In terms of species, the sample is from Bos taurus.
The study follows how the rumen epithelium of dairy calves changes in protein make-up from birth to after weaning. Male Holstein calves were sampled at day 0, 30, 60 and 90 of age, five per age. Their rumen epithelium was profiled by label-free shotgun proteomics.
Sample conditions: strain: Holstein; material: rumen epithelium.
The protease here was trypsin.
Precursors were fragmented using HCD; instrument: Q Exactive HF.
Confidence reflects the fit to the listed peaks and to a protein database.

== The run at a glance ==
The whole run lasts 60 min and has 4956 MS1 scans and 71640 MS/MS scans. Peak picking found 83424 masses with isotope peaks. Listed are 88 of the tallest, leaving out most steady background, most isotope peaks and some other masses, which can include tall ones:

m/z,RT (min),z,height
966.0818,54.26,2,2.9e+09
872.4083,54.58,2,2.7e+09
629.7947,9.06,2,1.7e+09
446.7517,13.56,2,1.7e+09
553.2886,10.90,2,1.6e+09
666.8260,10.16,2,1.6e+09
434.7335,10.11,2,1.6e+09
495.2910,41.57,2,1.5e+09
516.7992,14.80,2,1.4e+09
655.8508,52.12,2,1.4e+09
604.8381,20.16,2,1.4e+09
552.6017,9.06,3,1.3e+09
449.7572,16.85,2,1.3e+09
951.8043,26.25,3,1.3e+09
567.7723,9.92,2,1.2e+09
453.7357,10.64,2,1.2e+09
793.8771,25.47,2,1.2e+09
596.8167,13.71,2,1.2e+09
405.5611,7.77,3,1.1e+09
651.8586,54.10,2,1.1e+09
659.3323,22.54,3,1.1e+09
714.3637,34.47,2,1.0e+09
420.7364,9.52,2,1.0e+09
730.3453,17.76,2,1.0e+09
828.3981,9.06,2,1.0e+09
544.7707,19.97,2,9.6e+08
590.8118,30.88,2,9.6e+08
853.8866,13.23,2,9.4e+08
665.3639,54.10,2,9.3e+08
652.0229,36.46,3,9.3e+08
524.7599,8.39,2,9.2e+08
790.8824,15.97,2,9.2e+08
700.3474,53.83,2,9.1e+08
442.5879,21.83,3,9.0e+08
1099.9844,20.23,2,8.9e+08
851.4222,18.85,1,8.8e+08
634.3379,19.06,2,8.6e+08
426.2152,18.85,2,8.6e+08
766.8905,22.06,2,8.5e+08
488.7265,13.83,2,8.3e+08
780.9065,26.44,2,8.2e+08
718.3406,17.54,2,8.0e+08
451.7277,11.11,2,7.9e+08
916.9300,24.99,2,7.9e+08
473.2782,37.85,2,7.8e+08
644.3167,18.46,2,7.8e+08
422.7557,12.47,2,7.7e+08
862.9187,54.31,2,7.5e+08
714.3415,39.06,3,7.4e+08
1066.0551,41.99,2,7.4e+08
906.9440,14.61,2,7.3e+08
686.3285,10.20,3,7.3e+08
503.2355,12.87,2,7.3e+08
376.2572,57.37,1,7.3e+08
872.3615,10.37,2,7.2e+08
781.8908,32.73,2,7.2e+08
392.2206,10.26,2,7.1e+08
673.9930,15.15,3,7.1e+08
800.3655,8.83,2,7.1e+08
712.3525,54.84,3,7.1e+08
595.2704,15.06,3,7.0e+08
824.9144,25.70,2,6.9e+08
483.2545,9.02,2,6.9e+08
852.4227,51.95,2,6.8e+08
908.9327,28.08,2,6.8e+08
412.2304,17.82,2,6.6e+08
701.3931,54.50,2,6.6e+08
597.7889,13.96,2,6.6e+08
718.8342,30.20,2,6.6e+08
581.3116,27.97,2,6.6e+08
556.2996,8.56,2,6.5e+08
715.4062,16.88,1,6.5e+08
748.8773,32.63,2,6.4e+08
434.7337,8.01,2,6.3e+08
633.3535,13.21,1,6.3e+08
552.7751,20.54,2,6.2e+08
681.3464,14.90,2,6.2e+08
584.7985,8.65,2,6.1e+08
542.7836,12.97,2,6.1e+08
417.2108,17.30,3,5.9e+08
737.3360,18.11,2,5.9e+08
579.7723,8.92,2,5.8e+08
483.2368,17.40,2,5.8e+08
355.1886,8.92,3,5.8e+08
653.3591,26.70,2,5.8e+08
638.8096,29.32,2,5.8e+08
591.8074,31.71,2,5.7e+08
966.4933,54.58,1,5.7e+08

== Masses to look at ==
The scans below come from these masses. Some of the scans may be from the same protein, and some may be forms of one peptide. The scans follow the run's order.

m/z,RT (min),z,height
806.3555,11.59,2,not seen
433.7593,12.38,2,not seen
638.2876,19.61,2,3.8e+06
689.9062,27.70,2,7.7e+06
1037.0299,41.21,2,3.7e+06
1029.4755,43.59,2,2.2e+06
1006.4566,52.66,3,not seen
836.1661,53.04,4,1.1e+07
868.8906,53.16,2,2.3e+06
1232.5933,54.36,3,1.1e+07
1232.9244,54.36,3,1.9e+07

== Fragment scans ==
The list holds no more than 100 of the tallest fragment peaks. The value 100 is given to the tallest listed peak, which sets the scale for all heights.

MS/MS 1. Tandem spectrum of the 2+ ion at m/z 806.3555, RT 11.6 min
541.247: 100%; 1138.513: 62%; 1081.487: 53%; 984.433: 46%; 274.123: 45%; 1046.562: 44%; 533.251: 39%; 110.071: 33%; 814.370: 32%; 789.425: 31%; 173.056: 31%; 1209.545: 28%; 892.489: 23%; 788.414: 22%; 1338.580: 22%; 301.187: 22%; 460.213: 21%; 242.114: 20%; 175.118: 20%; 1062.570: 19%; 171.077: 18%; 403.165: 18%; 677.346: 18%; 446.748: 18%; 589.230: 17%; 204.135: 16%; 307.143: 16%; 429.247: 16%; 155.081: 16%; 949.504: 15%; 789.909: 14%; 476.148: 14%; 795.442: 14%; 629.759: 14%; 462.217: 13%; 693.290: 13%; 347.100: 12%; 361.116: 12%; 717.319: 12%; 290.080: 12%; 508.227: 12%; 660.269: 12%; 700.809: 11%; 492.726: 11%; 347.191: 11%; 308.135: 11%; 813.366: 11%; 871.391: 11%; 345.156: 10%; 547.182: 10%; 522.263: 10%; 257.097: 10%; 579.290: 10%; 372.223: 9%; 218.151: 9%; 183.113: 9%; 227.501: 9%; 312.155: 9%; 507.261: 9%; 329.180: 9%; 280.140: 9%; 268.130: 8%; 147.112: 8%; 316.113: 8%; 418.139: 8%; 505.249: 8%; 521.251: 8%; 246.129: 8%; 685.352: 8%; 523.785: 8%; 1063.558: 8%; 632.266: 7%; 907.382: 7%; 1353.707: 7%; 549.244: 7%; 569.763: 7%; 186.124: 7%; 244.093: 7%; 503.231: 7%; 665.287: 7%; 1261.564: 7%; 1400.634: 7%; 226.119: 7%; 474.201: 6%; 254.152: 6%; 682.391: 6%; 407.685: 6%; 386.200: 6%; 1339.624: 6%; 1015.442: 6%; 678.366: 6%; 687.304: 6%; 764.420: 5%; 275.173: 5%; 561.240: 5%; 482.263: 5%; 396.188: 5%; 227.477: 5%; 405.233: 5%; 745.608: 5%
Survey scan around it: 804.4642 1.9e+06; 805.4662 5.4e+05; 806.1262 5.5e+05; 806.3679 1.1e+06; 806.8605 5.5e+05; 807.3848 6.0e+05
Explained peaks: y1 +R 175.118, y5 665.287, y9 1138.513, y9(2+) 569.763, y10 +A 1209.545, y11 +E 1338.580, b2 +C(cam)L 274.123, b3 +E 403.165, b4 +A 474.201, a2 246.129
Proposed peptide: C(cam)LEAC(cam)LISEETMR, probability 35%
Protein: a variant or close relative of Complement factor H (CFH, Q28085), if the peptide is right

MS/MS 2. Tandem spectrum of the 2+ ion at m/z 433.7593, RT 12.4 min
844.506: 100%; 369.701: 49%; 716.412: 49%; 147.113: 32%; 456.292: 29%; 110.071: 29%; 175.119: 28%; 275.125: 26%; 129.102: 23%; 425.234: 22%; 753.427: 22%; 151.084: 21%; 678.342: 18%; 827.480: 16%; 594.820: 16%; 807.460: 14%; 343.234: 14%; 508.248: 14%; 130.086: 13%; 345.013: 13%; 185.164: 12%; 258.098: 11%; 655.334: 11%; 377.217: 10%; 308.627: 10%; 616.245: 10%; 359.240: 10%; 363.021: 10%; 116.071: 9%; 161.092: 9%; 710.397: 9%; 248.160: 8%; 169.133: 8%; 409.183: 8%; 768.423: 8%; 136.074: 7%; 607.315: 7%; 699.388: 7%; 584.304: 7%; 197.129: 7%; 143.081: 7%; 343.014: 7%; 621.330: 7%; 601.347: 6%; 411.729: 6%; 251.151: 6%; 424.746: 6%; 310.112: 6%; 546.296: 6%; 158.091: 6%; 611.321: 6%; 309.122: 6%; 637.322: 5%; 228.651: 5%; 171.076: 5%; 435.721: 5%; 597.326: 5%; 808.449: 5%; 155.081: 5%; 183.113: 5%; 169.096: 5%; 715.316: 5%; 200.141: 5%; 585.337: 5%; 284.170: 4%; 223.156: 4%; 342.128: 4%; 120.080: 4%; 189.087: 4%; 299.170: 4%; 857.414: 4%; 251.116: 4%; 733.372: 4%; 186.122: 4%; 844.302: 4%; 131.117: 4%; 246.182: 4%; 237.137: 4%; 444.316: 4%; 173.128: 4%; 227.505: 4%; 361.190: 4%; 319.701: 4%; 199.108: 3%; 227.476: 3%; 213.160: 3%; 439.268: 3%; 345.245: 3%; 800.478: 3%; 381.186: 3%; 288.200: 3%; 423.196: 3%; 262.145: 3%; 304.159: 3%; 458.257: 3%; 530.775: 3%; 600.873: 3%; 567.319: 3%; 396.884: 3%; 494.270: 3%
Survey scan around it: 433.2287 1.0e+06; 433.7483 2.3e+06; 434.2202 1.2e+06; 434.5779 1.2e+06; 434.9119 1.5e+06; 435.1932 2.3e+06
Explained peaks: y1 +K 147.113, y2 +V 246.182, y3 +V 345.245, y4 +V 444.316, y6(2+) +GH 319.701, y7 +N(deam) 753.427, y7(2+) 377.217, b4 423.196, b6 +VV 621.330, y1-H2O 129.102, y1-NH3 130.086, p-H2O(2+) 424.746, imm. H 110.071
Proposed peptide: LN(deam)GHVVVK, probability 75%
Protein: Malectin (MLEC, A0AAA9TDE9), if the peptide is right

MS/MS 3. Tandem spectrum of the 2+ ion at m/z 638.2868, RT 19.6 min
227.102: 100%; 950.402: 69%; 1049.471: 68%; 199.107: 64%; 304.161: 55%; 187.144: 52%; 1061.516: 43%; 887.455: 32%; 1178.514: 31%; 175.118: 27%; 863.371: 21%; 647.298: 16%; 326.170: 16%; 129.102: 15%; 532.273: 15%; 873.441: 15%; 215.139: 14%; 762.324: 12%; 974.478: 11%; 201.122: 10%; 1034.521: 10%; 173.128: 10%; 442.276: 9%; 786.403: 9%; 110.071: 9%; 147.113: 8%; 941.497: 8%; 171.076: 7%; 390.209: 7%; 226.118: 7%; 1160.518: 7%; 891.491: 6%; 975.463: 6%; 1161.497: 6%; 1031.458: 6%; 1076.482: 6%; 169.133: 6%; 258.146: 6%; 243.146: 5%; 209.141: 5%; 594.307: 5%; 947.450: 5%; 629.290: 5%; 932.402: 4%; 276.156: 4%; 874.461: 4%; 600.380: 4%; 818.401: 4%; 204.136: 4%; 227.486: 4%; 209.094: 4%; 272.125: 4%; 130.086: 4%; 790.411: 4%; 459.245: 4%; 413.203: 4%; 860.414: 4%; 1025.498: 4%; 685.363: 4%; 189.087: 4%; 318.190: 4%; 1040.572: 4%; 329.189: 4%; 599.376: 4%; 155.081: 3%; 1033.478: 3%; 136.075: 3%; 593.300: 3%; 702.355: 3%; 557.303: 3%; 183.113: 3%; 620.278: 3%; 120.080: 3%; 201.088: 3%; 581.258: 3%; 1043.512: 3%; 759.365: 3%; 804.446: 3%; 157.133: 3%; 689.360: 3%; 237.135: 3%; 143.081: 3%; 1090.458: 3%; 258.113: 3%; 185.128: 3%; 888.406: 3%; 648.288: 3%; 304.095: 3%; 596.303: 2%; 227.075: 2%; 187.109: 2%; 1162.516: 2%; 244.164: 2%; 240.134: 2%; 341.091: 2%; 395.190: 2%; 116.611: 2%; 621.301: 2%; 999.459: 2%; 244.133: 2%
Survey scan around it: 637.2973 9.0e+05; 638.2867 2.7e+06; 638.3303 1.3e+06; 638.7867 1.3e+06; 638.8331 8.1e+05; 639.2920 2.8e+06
Explained peaks: y1 +R 175.118, y2 +E 304.161, y4 +LD 532.273, y5 +D 647.298, y6 +D 762.324, y7 +T 863.371, y8 +S 950.402, y9 +V 1049.471, y10 +E 1178.514, b2 +PE 227.102, b3 +V 326.170, b4 +S 413.203, y8-H2O 932.402, y9-H2O 1031.458, y10-NH3 1161.497, b2-H2O 209.094, b4-H2O 395.190, a2 199.107, internal-ST-H2O 171.076, internal-VS 187.109, internal-ST 189.087
Proposed peptide: PEVSTDDLDER, probability 99%
Protein: Isopentenyl-diphosphate Delta-isomerase 1 (IDI1, Q1LZ95)
Another precursor seems to contribute: TLSTSTQDLGPR [z=2] - b2 215.139, y4 442.276, y5 557.303, y6 685.363, y7 786.403, y8 873.441, y10 1061.516

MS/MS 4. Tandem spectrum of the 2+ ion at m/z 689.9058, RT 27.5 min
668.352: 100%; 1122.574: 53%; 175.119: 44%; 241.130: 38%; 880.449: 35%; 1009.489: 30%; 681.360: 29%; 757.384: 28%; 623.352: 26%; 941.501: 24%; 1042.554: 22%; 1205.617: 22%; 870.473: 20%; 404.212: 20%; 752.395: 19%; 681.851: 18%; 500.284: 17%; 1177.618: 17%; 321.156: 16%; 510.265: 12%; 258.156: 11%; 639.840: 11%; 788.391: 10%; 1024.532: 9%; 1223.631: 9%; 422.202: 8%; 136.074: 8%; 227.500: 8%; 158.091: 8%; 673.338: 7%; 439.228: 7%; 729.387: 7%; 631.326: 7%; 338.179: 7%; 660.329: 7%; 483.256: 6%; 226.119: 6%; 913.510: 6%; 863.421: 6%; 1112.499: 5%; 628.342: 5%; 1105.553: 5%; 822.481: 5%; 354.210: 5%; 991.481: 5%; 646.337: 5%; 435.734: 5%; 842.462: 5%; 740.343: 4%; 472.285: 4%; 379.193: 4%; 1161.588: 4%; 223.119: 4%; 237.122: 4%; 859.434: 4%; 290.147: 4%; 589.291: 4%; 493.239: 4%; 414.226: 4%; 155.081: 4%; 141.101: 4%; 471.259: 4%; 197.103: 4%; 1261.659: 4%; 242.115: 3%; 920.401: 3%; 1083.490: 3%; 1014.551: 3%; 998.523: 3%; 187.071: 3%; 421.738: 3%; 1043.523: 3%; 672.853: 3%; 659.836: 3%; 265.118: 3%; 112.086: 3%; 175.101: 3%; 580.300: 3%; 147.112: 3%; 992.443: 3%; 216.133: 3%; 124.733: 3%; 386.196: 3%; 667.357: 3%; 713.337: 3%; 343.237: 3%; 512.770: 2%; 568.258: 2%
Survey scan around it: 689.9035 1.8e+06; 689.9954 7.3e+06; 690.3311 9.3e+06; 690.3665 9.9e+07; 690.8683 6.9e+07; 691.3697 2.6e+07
Explained peaks: nothing assigned
Proposed peptide: unidentified
Some peaks fit a peptide that may have been co-isolated: TRLEQEIATYR [z=2] - y1 175.119, b2 258.156, y3 439.228, b4 500.284, y4 510.265, y5 623.352, b5 628.342, y6 752.395, b6 757.384, b7 870.473, y7 880.449, b8 941.501, y8 1009.489, b9 1042.554, y9 1122.574, b10 1205.617

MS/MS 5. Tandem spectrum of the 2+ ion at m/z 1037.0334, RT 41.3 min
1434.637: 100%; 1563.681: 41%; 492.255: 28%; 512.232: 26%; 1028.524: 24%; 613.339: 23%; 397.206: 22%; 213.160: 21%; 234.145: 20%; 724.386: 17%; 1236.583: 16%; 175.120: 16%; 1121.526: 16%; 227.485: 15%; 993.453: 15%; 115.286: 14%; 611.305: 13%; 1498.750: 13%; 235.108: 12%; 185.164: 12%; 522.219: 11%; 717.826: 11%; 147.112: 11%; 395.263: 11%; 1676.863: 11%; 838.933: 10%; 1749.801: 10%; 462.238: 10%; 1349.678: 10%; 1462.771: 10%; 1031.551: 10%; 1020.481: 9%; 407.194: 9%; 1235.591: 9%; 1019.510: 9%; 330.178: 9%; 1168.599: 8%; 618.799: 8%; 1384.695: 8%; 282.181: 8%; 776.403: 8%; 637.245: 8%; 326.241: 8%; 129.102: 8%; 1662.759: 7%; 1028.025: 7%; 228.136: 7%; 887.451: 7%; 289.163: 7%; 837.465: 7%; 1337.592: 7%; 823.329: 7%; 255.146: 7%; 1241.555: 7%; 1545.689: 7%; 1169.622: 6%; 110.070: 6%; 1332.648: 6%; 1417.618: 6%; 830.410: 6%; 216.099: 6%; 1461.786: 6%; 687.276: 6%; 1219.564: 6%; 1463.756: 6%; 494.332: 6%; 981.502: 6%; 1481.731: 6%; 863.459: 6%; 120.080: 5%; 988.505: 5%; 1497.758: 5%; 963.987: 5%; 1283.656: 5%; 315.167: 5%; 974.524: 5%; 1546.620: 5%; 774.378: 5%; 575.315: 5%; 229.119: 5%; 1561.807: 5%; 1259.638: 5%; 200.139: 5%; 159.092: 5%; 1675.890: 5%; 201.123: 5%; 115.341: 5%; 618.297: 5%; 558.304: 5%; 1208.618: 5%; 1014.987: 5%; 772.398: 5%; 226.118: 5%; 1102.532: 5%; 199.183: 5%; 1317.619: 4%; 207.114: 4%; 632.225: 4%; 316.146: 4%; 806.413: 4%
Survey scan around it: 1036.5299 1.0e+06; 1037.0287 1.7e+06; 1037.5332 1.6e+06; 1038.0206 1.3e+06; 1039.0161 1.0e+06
Explained peaks: y1 +K 147.112, y2 +S 234.145, y3 +Y 397.206, y4 +D 512.232, y5 +V 611.305, y6 +L 724.386, y7 +I 837.465, y8 +H 974.524, y9 +G 1031.551, y10 +H 1168.599, y11 +N(deam) 1283.656, y12 +T 1384.695, y13 +N 1498.750, y14(2+) +L 806.413, b2 +FS 235.108, b4 +LN 462.238, b5 +L 575.315, b11 1236.583, b11(2+) 618.799, b12 +I 1349.678, b13 +L 1462.771, b14 +V 1561.807, b15 +D 1676.863, b15(2+) 838.933, b17(2+) +YS 963.987, y1-H2O 129.102, y13-NH3 1481.731, b3-H2O 330.178, b7-H2O 772.398, b11-NH3 1219.564, b12-NH3 1332.648, b15-NH3(2+) 830.410, a2 207.114, p-H2O(2+) 1028.025, p-NH3(2+) 1028.524, internal-SLN 315.167, imm. H 110.070, imm. F 120.080
Proposed peptide: FSLNLNTN(deam)HGHILVDYSK, probability 90%
Protein: Glucose-6-phosphate isomerase (GPI, Q3ZBD7)

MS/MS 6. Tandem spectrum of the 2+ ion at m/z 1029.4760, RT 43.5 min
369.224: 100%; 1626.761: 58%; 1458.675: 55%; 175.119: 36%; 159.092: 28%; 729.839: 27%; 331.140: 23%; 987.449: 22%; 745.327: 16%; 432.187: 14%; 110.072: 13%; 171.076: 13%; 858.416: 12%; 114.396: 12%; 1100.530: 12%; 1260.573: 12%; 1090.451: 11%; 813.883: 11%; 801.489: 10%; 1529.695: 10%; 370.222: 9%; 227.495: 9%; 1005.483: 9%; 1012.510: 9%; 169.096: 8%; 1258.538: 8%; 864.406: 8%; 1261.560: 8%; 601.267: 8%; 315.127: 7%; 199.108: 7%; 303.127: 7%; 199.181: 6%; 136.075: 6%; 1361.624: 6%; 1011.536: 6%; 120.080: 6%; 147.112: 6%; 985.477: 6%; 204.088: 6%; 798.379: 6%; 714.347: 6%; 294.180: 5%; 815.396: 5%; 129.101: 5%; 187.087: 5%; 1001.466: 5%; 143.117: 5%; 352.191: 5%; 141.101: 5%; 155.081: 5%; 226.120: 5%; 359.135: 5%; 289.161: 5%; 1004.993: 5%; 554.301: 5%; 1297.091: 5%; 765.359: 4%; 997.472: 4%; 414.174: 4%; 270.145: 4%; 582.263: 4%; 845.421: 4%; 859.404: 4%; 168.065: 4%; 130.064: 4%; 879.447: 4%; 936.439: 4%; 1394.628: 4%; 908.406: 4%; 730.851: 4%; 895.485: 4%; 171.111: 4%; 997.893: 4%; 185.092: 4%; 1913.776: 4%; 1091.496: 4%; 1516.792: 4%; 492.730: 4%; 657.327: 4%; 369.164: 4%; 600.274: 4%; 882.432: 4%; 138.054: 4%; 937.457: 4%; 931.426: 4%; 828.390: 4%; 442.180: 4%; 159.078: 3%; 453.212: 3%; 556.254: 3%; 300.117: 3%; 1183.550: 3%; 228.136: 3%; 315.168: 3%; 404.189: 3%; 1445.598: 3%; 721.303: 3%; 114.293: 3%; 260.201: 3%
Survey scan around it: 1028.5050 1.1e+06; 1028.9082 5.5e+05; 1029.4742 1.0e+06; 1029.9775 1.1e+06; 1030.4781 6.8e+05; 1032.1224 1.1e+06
Explained peaks: y1 +R 175.119, y3 +PP 369.224, y6 +TC(cam)D 745.327, y7 +I 858.416, y8 +E 987.449, y9 +I 1100.530, y10 +C(cam) 1260.573, y11 +T 1361.624, y12 +P 1458.675, y12(2+) 729.839, y13 +A 1529.695, y13(2+) 765.359, y14 +P 1626.761, y14(2+) 813.883, y15(2+) +T 864.406, b3 +SGW 331.140, b4 +T 432.187, b6 +PA 600.274, b8 +PT 798.379, b4-H2O 414.174, b6-H2O 582.263, a4 404.189, internal-PA-CO 141.101, internal-PA 169.096, internal-TP-CO 171.111, internal-TP 199.108, internal-TPA 270.145, internal-PTC(cam)IE 601.267, internal-PTC(cam)IEI 714.347, imm. W 159.092
Proposed peptide: SGWTPAPTC(cam)IEITC(cam)DPPR, probability 99%
Protein: Complement factor H (CFH, Q28085)

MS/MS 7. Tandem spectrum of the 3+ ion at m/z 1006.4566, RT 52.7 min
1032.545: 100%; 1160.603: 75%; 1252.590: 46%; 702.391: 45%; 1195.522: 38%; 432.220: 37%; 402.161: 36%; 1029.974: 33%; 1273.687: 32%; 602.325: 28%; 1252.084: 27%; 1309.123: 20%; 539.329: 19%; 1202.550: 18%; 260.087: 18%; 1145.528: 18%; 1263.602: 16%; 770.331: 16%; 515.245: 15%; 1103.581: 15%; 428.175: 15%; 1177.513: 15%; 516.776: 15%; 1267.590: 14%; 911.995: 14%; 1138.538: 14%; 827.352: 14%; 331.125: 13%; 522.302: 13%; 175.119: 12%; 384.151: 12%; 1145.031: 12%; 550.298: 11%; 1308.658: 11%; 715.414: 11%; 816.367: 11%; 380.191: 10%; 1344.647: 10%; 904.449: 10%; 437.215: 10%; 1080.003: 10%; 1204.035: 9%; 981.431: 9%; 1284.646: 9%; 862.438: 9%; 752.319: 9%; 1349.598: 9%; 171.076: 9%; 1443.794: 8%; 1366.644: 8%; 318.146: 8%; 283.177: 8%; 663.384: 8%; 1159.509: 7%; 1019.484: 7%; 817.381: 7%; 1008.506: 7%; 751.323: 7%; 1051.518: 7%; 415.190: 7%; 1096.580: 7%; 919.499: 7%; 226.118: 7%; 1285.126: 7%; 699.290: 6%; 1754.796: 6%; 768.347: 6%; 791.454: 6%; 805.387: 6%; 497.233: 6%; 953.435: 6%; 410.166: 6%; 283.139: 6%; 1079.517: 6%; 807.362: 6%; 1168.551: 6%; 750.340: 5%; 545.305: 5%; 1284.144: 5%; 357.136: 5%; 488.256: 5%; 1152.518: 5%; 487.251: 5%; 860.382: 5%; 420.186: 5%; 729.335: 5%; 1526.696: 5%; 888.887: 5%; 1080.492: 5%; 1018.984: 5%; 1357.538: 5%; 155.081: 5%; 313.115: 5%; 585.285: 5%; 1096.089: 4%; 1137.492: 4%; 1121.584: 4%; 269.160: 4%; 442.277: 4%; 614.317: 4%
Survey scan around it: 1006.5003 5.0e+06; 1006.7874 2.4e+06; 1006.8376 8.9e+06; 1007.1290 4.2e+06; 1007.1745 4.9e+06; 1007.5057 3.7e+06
Explained peaks: nothing assigned
Proposed peptide: unknown

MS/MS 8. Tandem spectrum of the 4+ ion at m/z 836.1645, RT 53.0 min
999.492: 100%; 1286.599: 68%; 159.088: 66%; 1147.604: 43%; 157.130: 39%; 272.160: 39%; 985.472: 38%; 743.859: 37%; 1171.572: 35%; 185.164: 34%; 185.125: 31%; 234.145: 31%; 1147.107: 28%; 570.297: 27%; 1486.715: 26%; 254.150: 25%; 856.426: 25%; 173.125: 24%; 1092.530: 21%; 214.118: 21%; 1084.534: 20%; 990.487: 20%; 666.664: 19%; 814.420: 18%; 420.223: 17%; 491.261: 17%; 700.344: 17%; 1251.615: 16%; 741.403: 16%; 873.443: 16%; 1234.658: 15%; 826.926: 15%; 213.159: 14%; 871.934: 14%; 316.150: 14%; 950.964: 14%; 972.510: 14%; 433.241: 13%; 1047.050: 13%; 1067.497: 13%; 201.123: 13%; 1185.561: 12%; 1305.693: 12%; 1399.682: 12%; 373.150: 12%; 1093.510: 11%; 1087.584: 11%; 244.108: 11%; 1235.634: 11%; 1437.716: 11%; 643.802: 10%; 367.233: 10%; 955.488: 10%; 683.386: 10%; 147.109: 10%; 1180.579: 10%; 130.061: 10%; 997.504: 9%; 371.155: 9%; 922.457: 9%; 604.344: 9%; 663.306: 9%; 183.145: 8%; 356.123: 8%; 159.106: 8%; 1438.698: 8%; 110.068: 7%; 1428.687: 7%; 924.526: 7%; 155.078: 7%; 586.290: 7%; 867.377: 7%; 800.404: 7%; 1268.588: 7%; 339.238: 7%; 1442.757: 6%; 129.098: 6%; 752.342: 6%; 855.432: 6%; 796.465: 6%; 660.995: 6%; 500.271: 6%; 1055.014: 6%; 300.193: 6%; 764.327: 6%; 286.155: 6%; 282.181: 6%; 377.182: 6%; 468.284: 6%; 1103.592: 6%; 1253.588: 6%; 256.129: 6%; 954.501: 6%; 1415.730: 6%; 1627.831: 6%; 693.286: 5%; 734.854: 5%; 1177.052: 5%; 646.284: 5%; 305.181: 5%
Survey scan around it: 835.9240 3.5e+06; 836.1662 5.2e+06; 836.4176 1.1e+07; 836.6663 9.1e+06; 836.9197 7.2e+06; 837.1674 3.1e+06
Explained peaks: y3 +GTK 305.181, y4 +Q 433.241, y5 +H 570.297, y6 +I 683.386, y7 +L 796.465, y8 +Q 924.526, y9 +Y 1087.584, y10 +F 1234.658, y11 +A 1305.693, y12 +H 1442.757, y14 +GQ 1627.831, y14(2+) 814.420, y15(2+) +N(deam) 871.934, y16(2+) +T 922.457, y17(2+) +G 950.964, y18(2+) +P 999.492, y18(3+) 666.664, y20(2+) +GE 1092.530, y21(2+) +W 1185.561, b2 +VN 214.118, b3 +Y 377.182, b6 +QTG 663.306, b8 +PI 873.443, b9 +V 972.510, y18-H2O(2+) 990.487, y19-H2O(2+) 1055.014, y21-NH3(2+) 1177.052, b6-NH3 646.284, b8-H2O 855.432, b8-NH3 856.426, b9-H2O 954.501, b9-NH3 955.488, internal-TGP 256.129, internal-GPIV 367.233, internal-PGTN(deam) 371.155, internal-WGE 373.150
Proposed peptide: VNYQTGPIVWGEPGTN(deam)GQHAFYQLIHQGTK, probability 99%
Protein: Glucose-6-phosphate isomerase (GPI, Q3ZBD7)

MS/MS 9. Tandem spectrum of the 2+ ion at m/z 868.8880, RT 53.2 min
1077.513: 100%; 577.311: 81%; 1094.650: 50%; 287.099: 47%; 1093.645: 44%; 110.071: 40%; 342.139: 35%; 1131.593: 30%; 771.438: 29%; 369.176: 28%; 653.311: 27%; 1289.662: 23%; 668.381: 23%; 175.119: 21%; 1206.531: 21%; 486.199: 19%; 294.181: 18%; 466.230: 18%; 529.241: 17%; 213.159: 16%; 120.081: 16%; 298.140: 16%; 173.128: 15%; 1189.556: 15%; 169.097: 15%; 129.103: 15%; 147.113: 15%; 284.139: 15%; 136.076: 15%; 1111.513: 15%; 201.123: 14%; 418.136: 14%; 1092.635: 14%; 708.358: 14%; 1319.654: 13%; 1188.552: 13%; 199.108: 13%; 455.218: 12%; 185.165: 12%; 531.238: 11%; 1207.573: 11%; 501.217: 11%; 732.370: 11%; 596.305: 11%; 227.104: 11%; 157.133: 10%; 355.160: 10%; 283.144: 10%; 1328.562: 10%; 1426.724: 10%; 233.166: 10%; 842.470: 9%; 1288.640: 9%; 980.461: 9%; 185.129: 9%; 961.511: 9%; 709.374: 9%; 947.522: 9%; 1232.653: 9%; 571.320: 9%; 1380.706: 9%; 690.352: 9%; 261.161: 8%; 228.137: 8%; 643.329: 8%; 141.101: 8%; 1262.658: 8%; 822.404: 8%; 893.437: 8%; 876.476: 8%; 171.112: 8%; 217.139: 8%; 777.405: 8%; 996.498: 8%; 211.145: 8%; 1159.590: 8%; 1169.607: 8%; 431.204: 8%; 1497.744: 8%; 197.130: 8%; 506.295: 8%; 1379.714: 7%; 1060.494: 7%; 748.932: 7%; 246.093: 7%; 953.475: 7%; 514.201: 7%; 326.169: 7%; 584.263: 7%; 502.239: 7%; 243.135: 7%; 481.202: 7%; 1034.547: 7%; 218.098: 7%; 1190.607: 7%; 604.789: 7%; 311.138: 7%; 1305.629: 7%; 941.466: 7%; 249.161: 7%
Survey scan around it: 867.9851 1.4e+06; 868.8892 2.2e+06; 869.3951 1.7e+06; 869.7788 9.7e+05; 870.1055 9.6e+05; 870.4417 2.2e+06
Explained peaks: y1 +K 147.113, y2 +F 294.181, y4 +PW 577.311, y5 +M 708.358, y6 +N 822.404, y7 +A 893.437, y8 +S 980.461, y9 +P 1077.513, y11 +LE 1319.654, b3 +GDN 287.099, b4 +M 418.136, y1-H2O 129.103, y9-NH3 1060.494, y10-H2O 1188.552, y10-NH3 1189.556, b5-NH3 514.201, imm. F 120.081
Proposed peptide: GDNMLEPSANMPWFK, probability 99%
Protein: Elongation factor 1-alpha 1 (EEF1A1, P68103)

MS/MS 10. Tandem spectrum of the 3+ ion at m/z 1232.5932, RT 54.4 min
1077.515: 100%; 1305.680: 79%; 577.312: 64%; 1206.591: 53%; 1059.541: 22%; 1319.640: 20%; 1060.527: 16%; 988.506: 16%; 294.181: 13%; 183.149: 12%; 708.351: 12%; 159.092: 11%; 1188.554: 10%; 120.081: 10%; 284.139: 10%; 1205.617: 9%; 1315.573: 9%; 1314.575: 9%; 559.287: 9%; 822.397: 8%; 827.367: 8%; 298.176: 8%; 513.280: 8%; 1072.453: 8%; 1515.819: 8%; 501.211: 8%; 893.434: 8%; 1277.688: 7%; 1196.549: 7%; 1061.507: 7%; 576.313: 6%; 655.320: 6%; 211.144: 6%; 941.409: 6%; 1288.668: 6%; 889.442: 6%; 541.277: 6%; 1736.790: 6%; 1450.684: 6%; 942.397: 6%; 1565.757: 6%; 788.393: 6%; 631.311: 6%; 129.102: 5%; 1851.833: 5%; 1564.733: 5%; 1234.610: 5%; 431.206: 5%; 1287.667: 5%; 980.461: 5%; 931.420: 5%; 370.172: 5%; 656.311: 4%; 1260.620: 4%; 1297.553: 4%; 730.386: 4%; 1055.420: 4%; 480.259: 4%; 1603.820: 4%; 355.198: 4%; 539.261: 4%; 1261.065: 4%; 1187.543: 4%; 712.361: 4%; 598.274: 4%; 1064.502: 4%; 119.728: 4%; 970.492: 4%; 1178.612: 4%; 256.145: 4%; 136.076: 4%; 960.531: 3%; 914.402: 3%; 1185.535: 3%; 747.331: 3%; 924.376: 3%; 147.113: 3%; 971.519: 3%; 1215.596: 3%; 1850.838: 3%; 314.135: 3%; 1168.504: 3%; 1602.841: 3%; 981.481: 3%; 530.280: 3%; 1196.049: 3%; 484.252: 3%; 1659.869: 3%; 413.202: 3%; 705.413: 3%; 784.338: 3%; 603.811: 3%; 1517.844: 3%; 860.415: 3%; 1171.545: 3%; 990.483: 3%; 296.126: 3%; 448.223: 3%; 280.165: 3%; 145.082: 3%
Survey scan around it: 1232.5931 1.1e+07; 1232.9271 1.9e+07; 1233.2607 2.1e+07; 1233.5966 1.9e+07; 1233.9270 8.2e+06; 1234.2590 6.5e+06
Against scan 9, this peptide measures about 1959.00 Da heavier. Recurring here: that scan's y2, y4, y5, y6, y7, y8, y9 and y11.
Explained peaks: y1 +K 147.113, y2 +F 294.181, y3 +W 480.259, y4 +P 577.312, y5 +M 708.351, y6 +N 822.397, y7 +A 893.434, y8 +S 980.461, y9 +P 1077.515, y9(2+) 539.261, y11 +LE 1319.640, y12 +M 1450.684, y13 +N 1564.733, y15 +GD 1736.790, y16 +N 1850.838, y21(2+) 1196.049, b5 576.313, b7 +PD 788.393, b8 +T 889.442, b9 +V 988.506, b10 +A 1059.541, b10(2+) 530.280, b11(2+) +F 603.811, b12 +V 1305.680, b14 +PI 1515.819, b15 +S 1602.841, b16 +G 1659.869, y1-H2O 129.102, y10-H2O 1188.554, y21-NH3(2+) 1187.543, b5-NH3 559.287, b9-H2O 970.492, b12-H2O 1287.667, b12-NH3 1288.668, a12 1277.688, internal-PI-CO 183.149, internal-PI 211.144, internal-PW-CO 256.145, internal-PIS-H2O 280.165, internal-PW 284.139, internal-PDT-H2O 296.126, internal-PIS 298.176, internal-PDT 314.135, internal-PISG 355.198, internal-PSAN 370.172, internal-PDTV 413.202, internal-PWF 431.206, internal-PSANM 501.211, internal-PISGW 541.277, internal-PDTVAF 631.311, internal-PISGWN 655.320, imm. F 120.081, imm. Y 136.076, imm. W 159.092, y21(2+)+i 1196.549, y16+i 1851.833
Proposed peptide: KIGYNPDTVAFVPISGWNGDNMLEPSANMPWFK, probability 99%
Protein: Elongation factor 1-alpha 1 (EEF1A1, P68103)

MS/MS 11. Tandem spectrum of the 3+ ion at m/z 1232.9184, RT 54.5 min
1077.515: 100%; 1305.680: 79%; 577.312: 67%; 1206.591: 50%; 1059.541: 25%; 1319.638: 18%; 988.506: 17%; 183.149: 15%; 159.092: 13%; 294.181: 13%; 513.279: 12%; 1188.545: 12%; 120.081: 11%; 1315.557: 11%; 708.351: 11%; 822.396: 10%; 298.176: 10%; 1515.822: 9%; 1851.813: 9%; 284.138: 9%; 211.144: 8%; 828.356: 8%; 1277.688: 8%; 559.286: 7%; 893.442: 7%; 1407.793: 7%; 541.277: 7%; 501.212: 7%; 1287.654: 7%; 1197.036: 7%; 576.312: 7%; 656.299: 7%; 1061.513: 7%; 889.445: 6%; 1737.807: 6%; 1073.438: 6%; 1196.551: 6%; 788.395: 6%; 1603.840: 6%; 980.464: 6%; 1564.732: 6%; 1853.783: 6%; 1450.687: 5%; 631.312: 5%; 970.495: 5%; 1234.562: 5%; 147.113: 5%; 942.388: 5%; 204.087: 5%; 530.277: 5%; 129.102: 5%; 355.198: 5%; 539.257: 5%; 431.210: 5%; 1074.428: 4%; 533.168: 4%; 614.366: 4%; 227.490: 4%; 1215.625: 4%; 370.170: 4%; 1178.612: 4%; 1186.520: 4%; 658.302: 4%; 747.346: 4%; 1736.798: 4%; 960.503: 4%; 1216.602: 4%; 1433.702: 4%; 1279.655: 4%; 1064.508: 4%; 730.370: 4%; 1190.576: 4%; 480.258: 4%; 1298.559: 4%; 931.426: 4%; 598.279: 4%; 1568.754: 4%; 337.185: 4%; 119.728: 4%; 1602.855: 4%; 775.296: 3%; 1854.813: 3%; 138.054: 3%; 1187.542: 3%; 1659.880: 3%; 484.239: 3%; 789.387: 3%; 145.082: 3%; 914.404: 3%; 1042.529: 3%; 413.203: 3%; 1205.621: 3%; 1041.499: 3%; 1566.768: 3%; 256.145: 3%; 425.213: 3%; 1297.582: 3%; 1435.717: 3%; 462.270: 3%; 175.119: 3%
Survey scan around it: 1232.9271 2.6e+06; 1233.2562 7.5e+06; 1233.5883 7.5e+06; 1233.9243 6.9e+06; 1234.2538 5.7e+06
Explained peaks: y1 +K 147.113, y2 +F 294.181, y3 +W 480.258, y4 +P 577.312, y5 +M 708.351, y6 +N 822.396, y7 +A 893.442, y8 +S 980.464, y9 +P 1077.515, y9(2+) 539.257, y11 +LE 1319.638, y12 +M 1450.687, y16 1851.813, y21(2+) 1196.551, b4 462.270, b5 +N 576.312, b6(2+) +P 337.185, b7 +D 788.395, b8 +T 889.445, b9 +V 988.506, b10 +A 1059.541, b10(2+) 530.277, b12 +FV 1305.680, b14 +PI 1515.822, b15 +S 1602.855, b16 +G 1659.880, y1-H2O 129.102, y10-H2O 1188.545, y21-H2O(2+) 1187.542, b5-NH3 559.286, b9-H2O 970.495, b10-NH3 1042.529, b12-H2O 1287.654, a12 1277.688, internal-PI-CO 183.149, internal-PI 211.144, internal-PW-CO 256.145, internal-PW 284.138, internal-PIS 298.176, internal-PISG 355.198, internal-PSAN 370.170, internal-PDTV 413.203, internal-PWF 431.210, internal-PDTVA 484.239, internal-PSANM 501.212, internal-PISGW 541.277, internal-PDTVAF 631.312, imm. F 120.081, imm. W 159.092
Proposed peptide: KIGYNPDTVAFVPISGWNGDDMLEPSANMPWFK, probability 98%
Protein: Elongation factor 1-alpha 1 (EEF1A1, P68103) (or a close relative)

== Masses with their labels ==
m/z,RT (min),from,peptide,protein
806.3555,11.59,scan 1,C(cam)LEAC(cam)LISEETMR (only a guess),"a variant or close relative of CFH, if the peptide is right"
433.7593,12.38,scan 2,LN(deam)GHVVVK (uncertain),"MLEC, if the peptide is right"
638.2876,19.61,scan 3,PEVSTDDLDER,IDI1
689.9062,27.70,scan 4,unassigned,-
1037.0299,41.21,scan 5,FSLNLNTN(deam)HGHILVDYSK,GPI
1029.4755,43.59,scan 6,SGWTPAPTC(cam)IEITC(cam)DPPR,CFH
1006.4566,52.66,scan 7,unassigned,-
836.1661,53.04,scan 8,VNYQTGPIVWGEPGTN(deam)GQHAFYQLIHQGTK,GPI
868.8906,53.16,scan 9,GDNMLEPSANMPWFK,EEF1A1
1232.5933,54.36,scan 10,KIGYNPDTVAFVPISGWNGDNMLEPSANMPWFK,EEF1A1
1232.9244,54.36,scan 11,KIGYNPDTVAFVPISGWNGDDMLEPSANMPWFK,EEF1A1 (or a close relative)

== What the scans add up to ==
- Scans 5 and 8: 2 peptides of Glucose-6-phosphate isomerase (GPI, Q3ZBD7). These scans cover residues 40-57 and 371-400 of its 557 residues.
- Scans 9, 10 and 11: 3 peptides of Elongation factor 1-alpha 1 (EEF1A1, P68103). These scans cover residues 180-212 of its 462 residues. 1 of the peptides could also come from a close relative.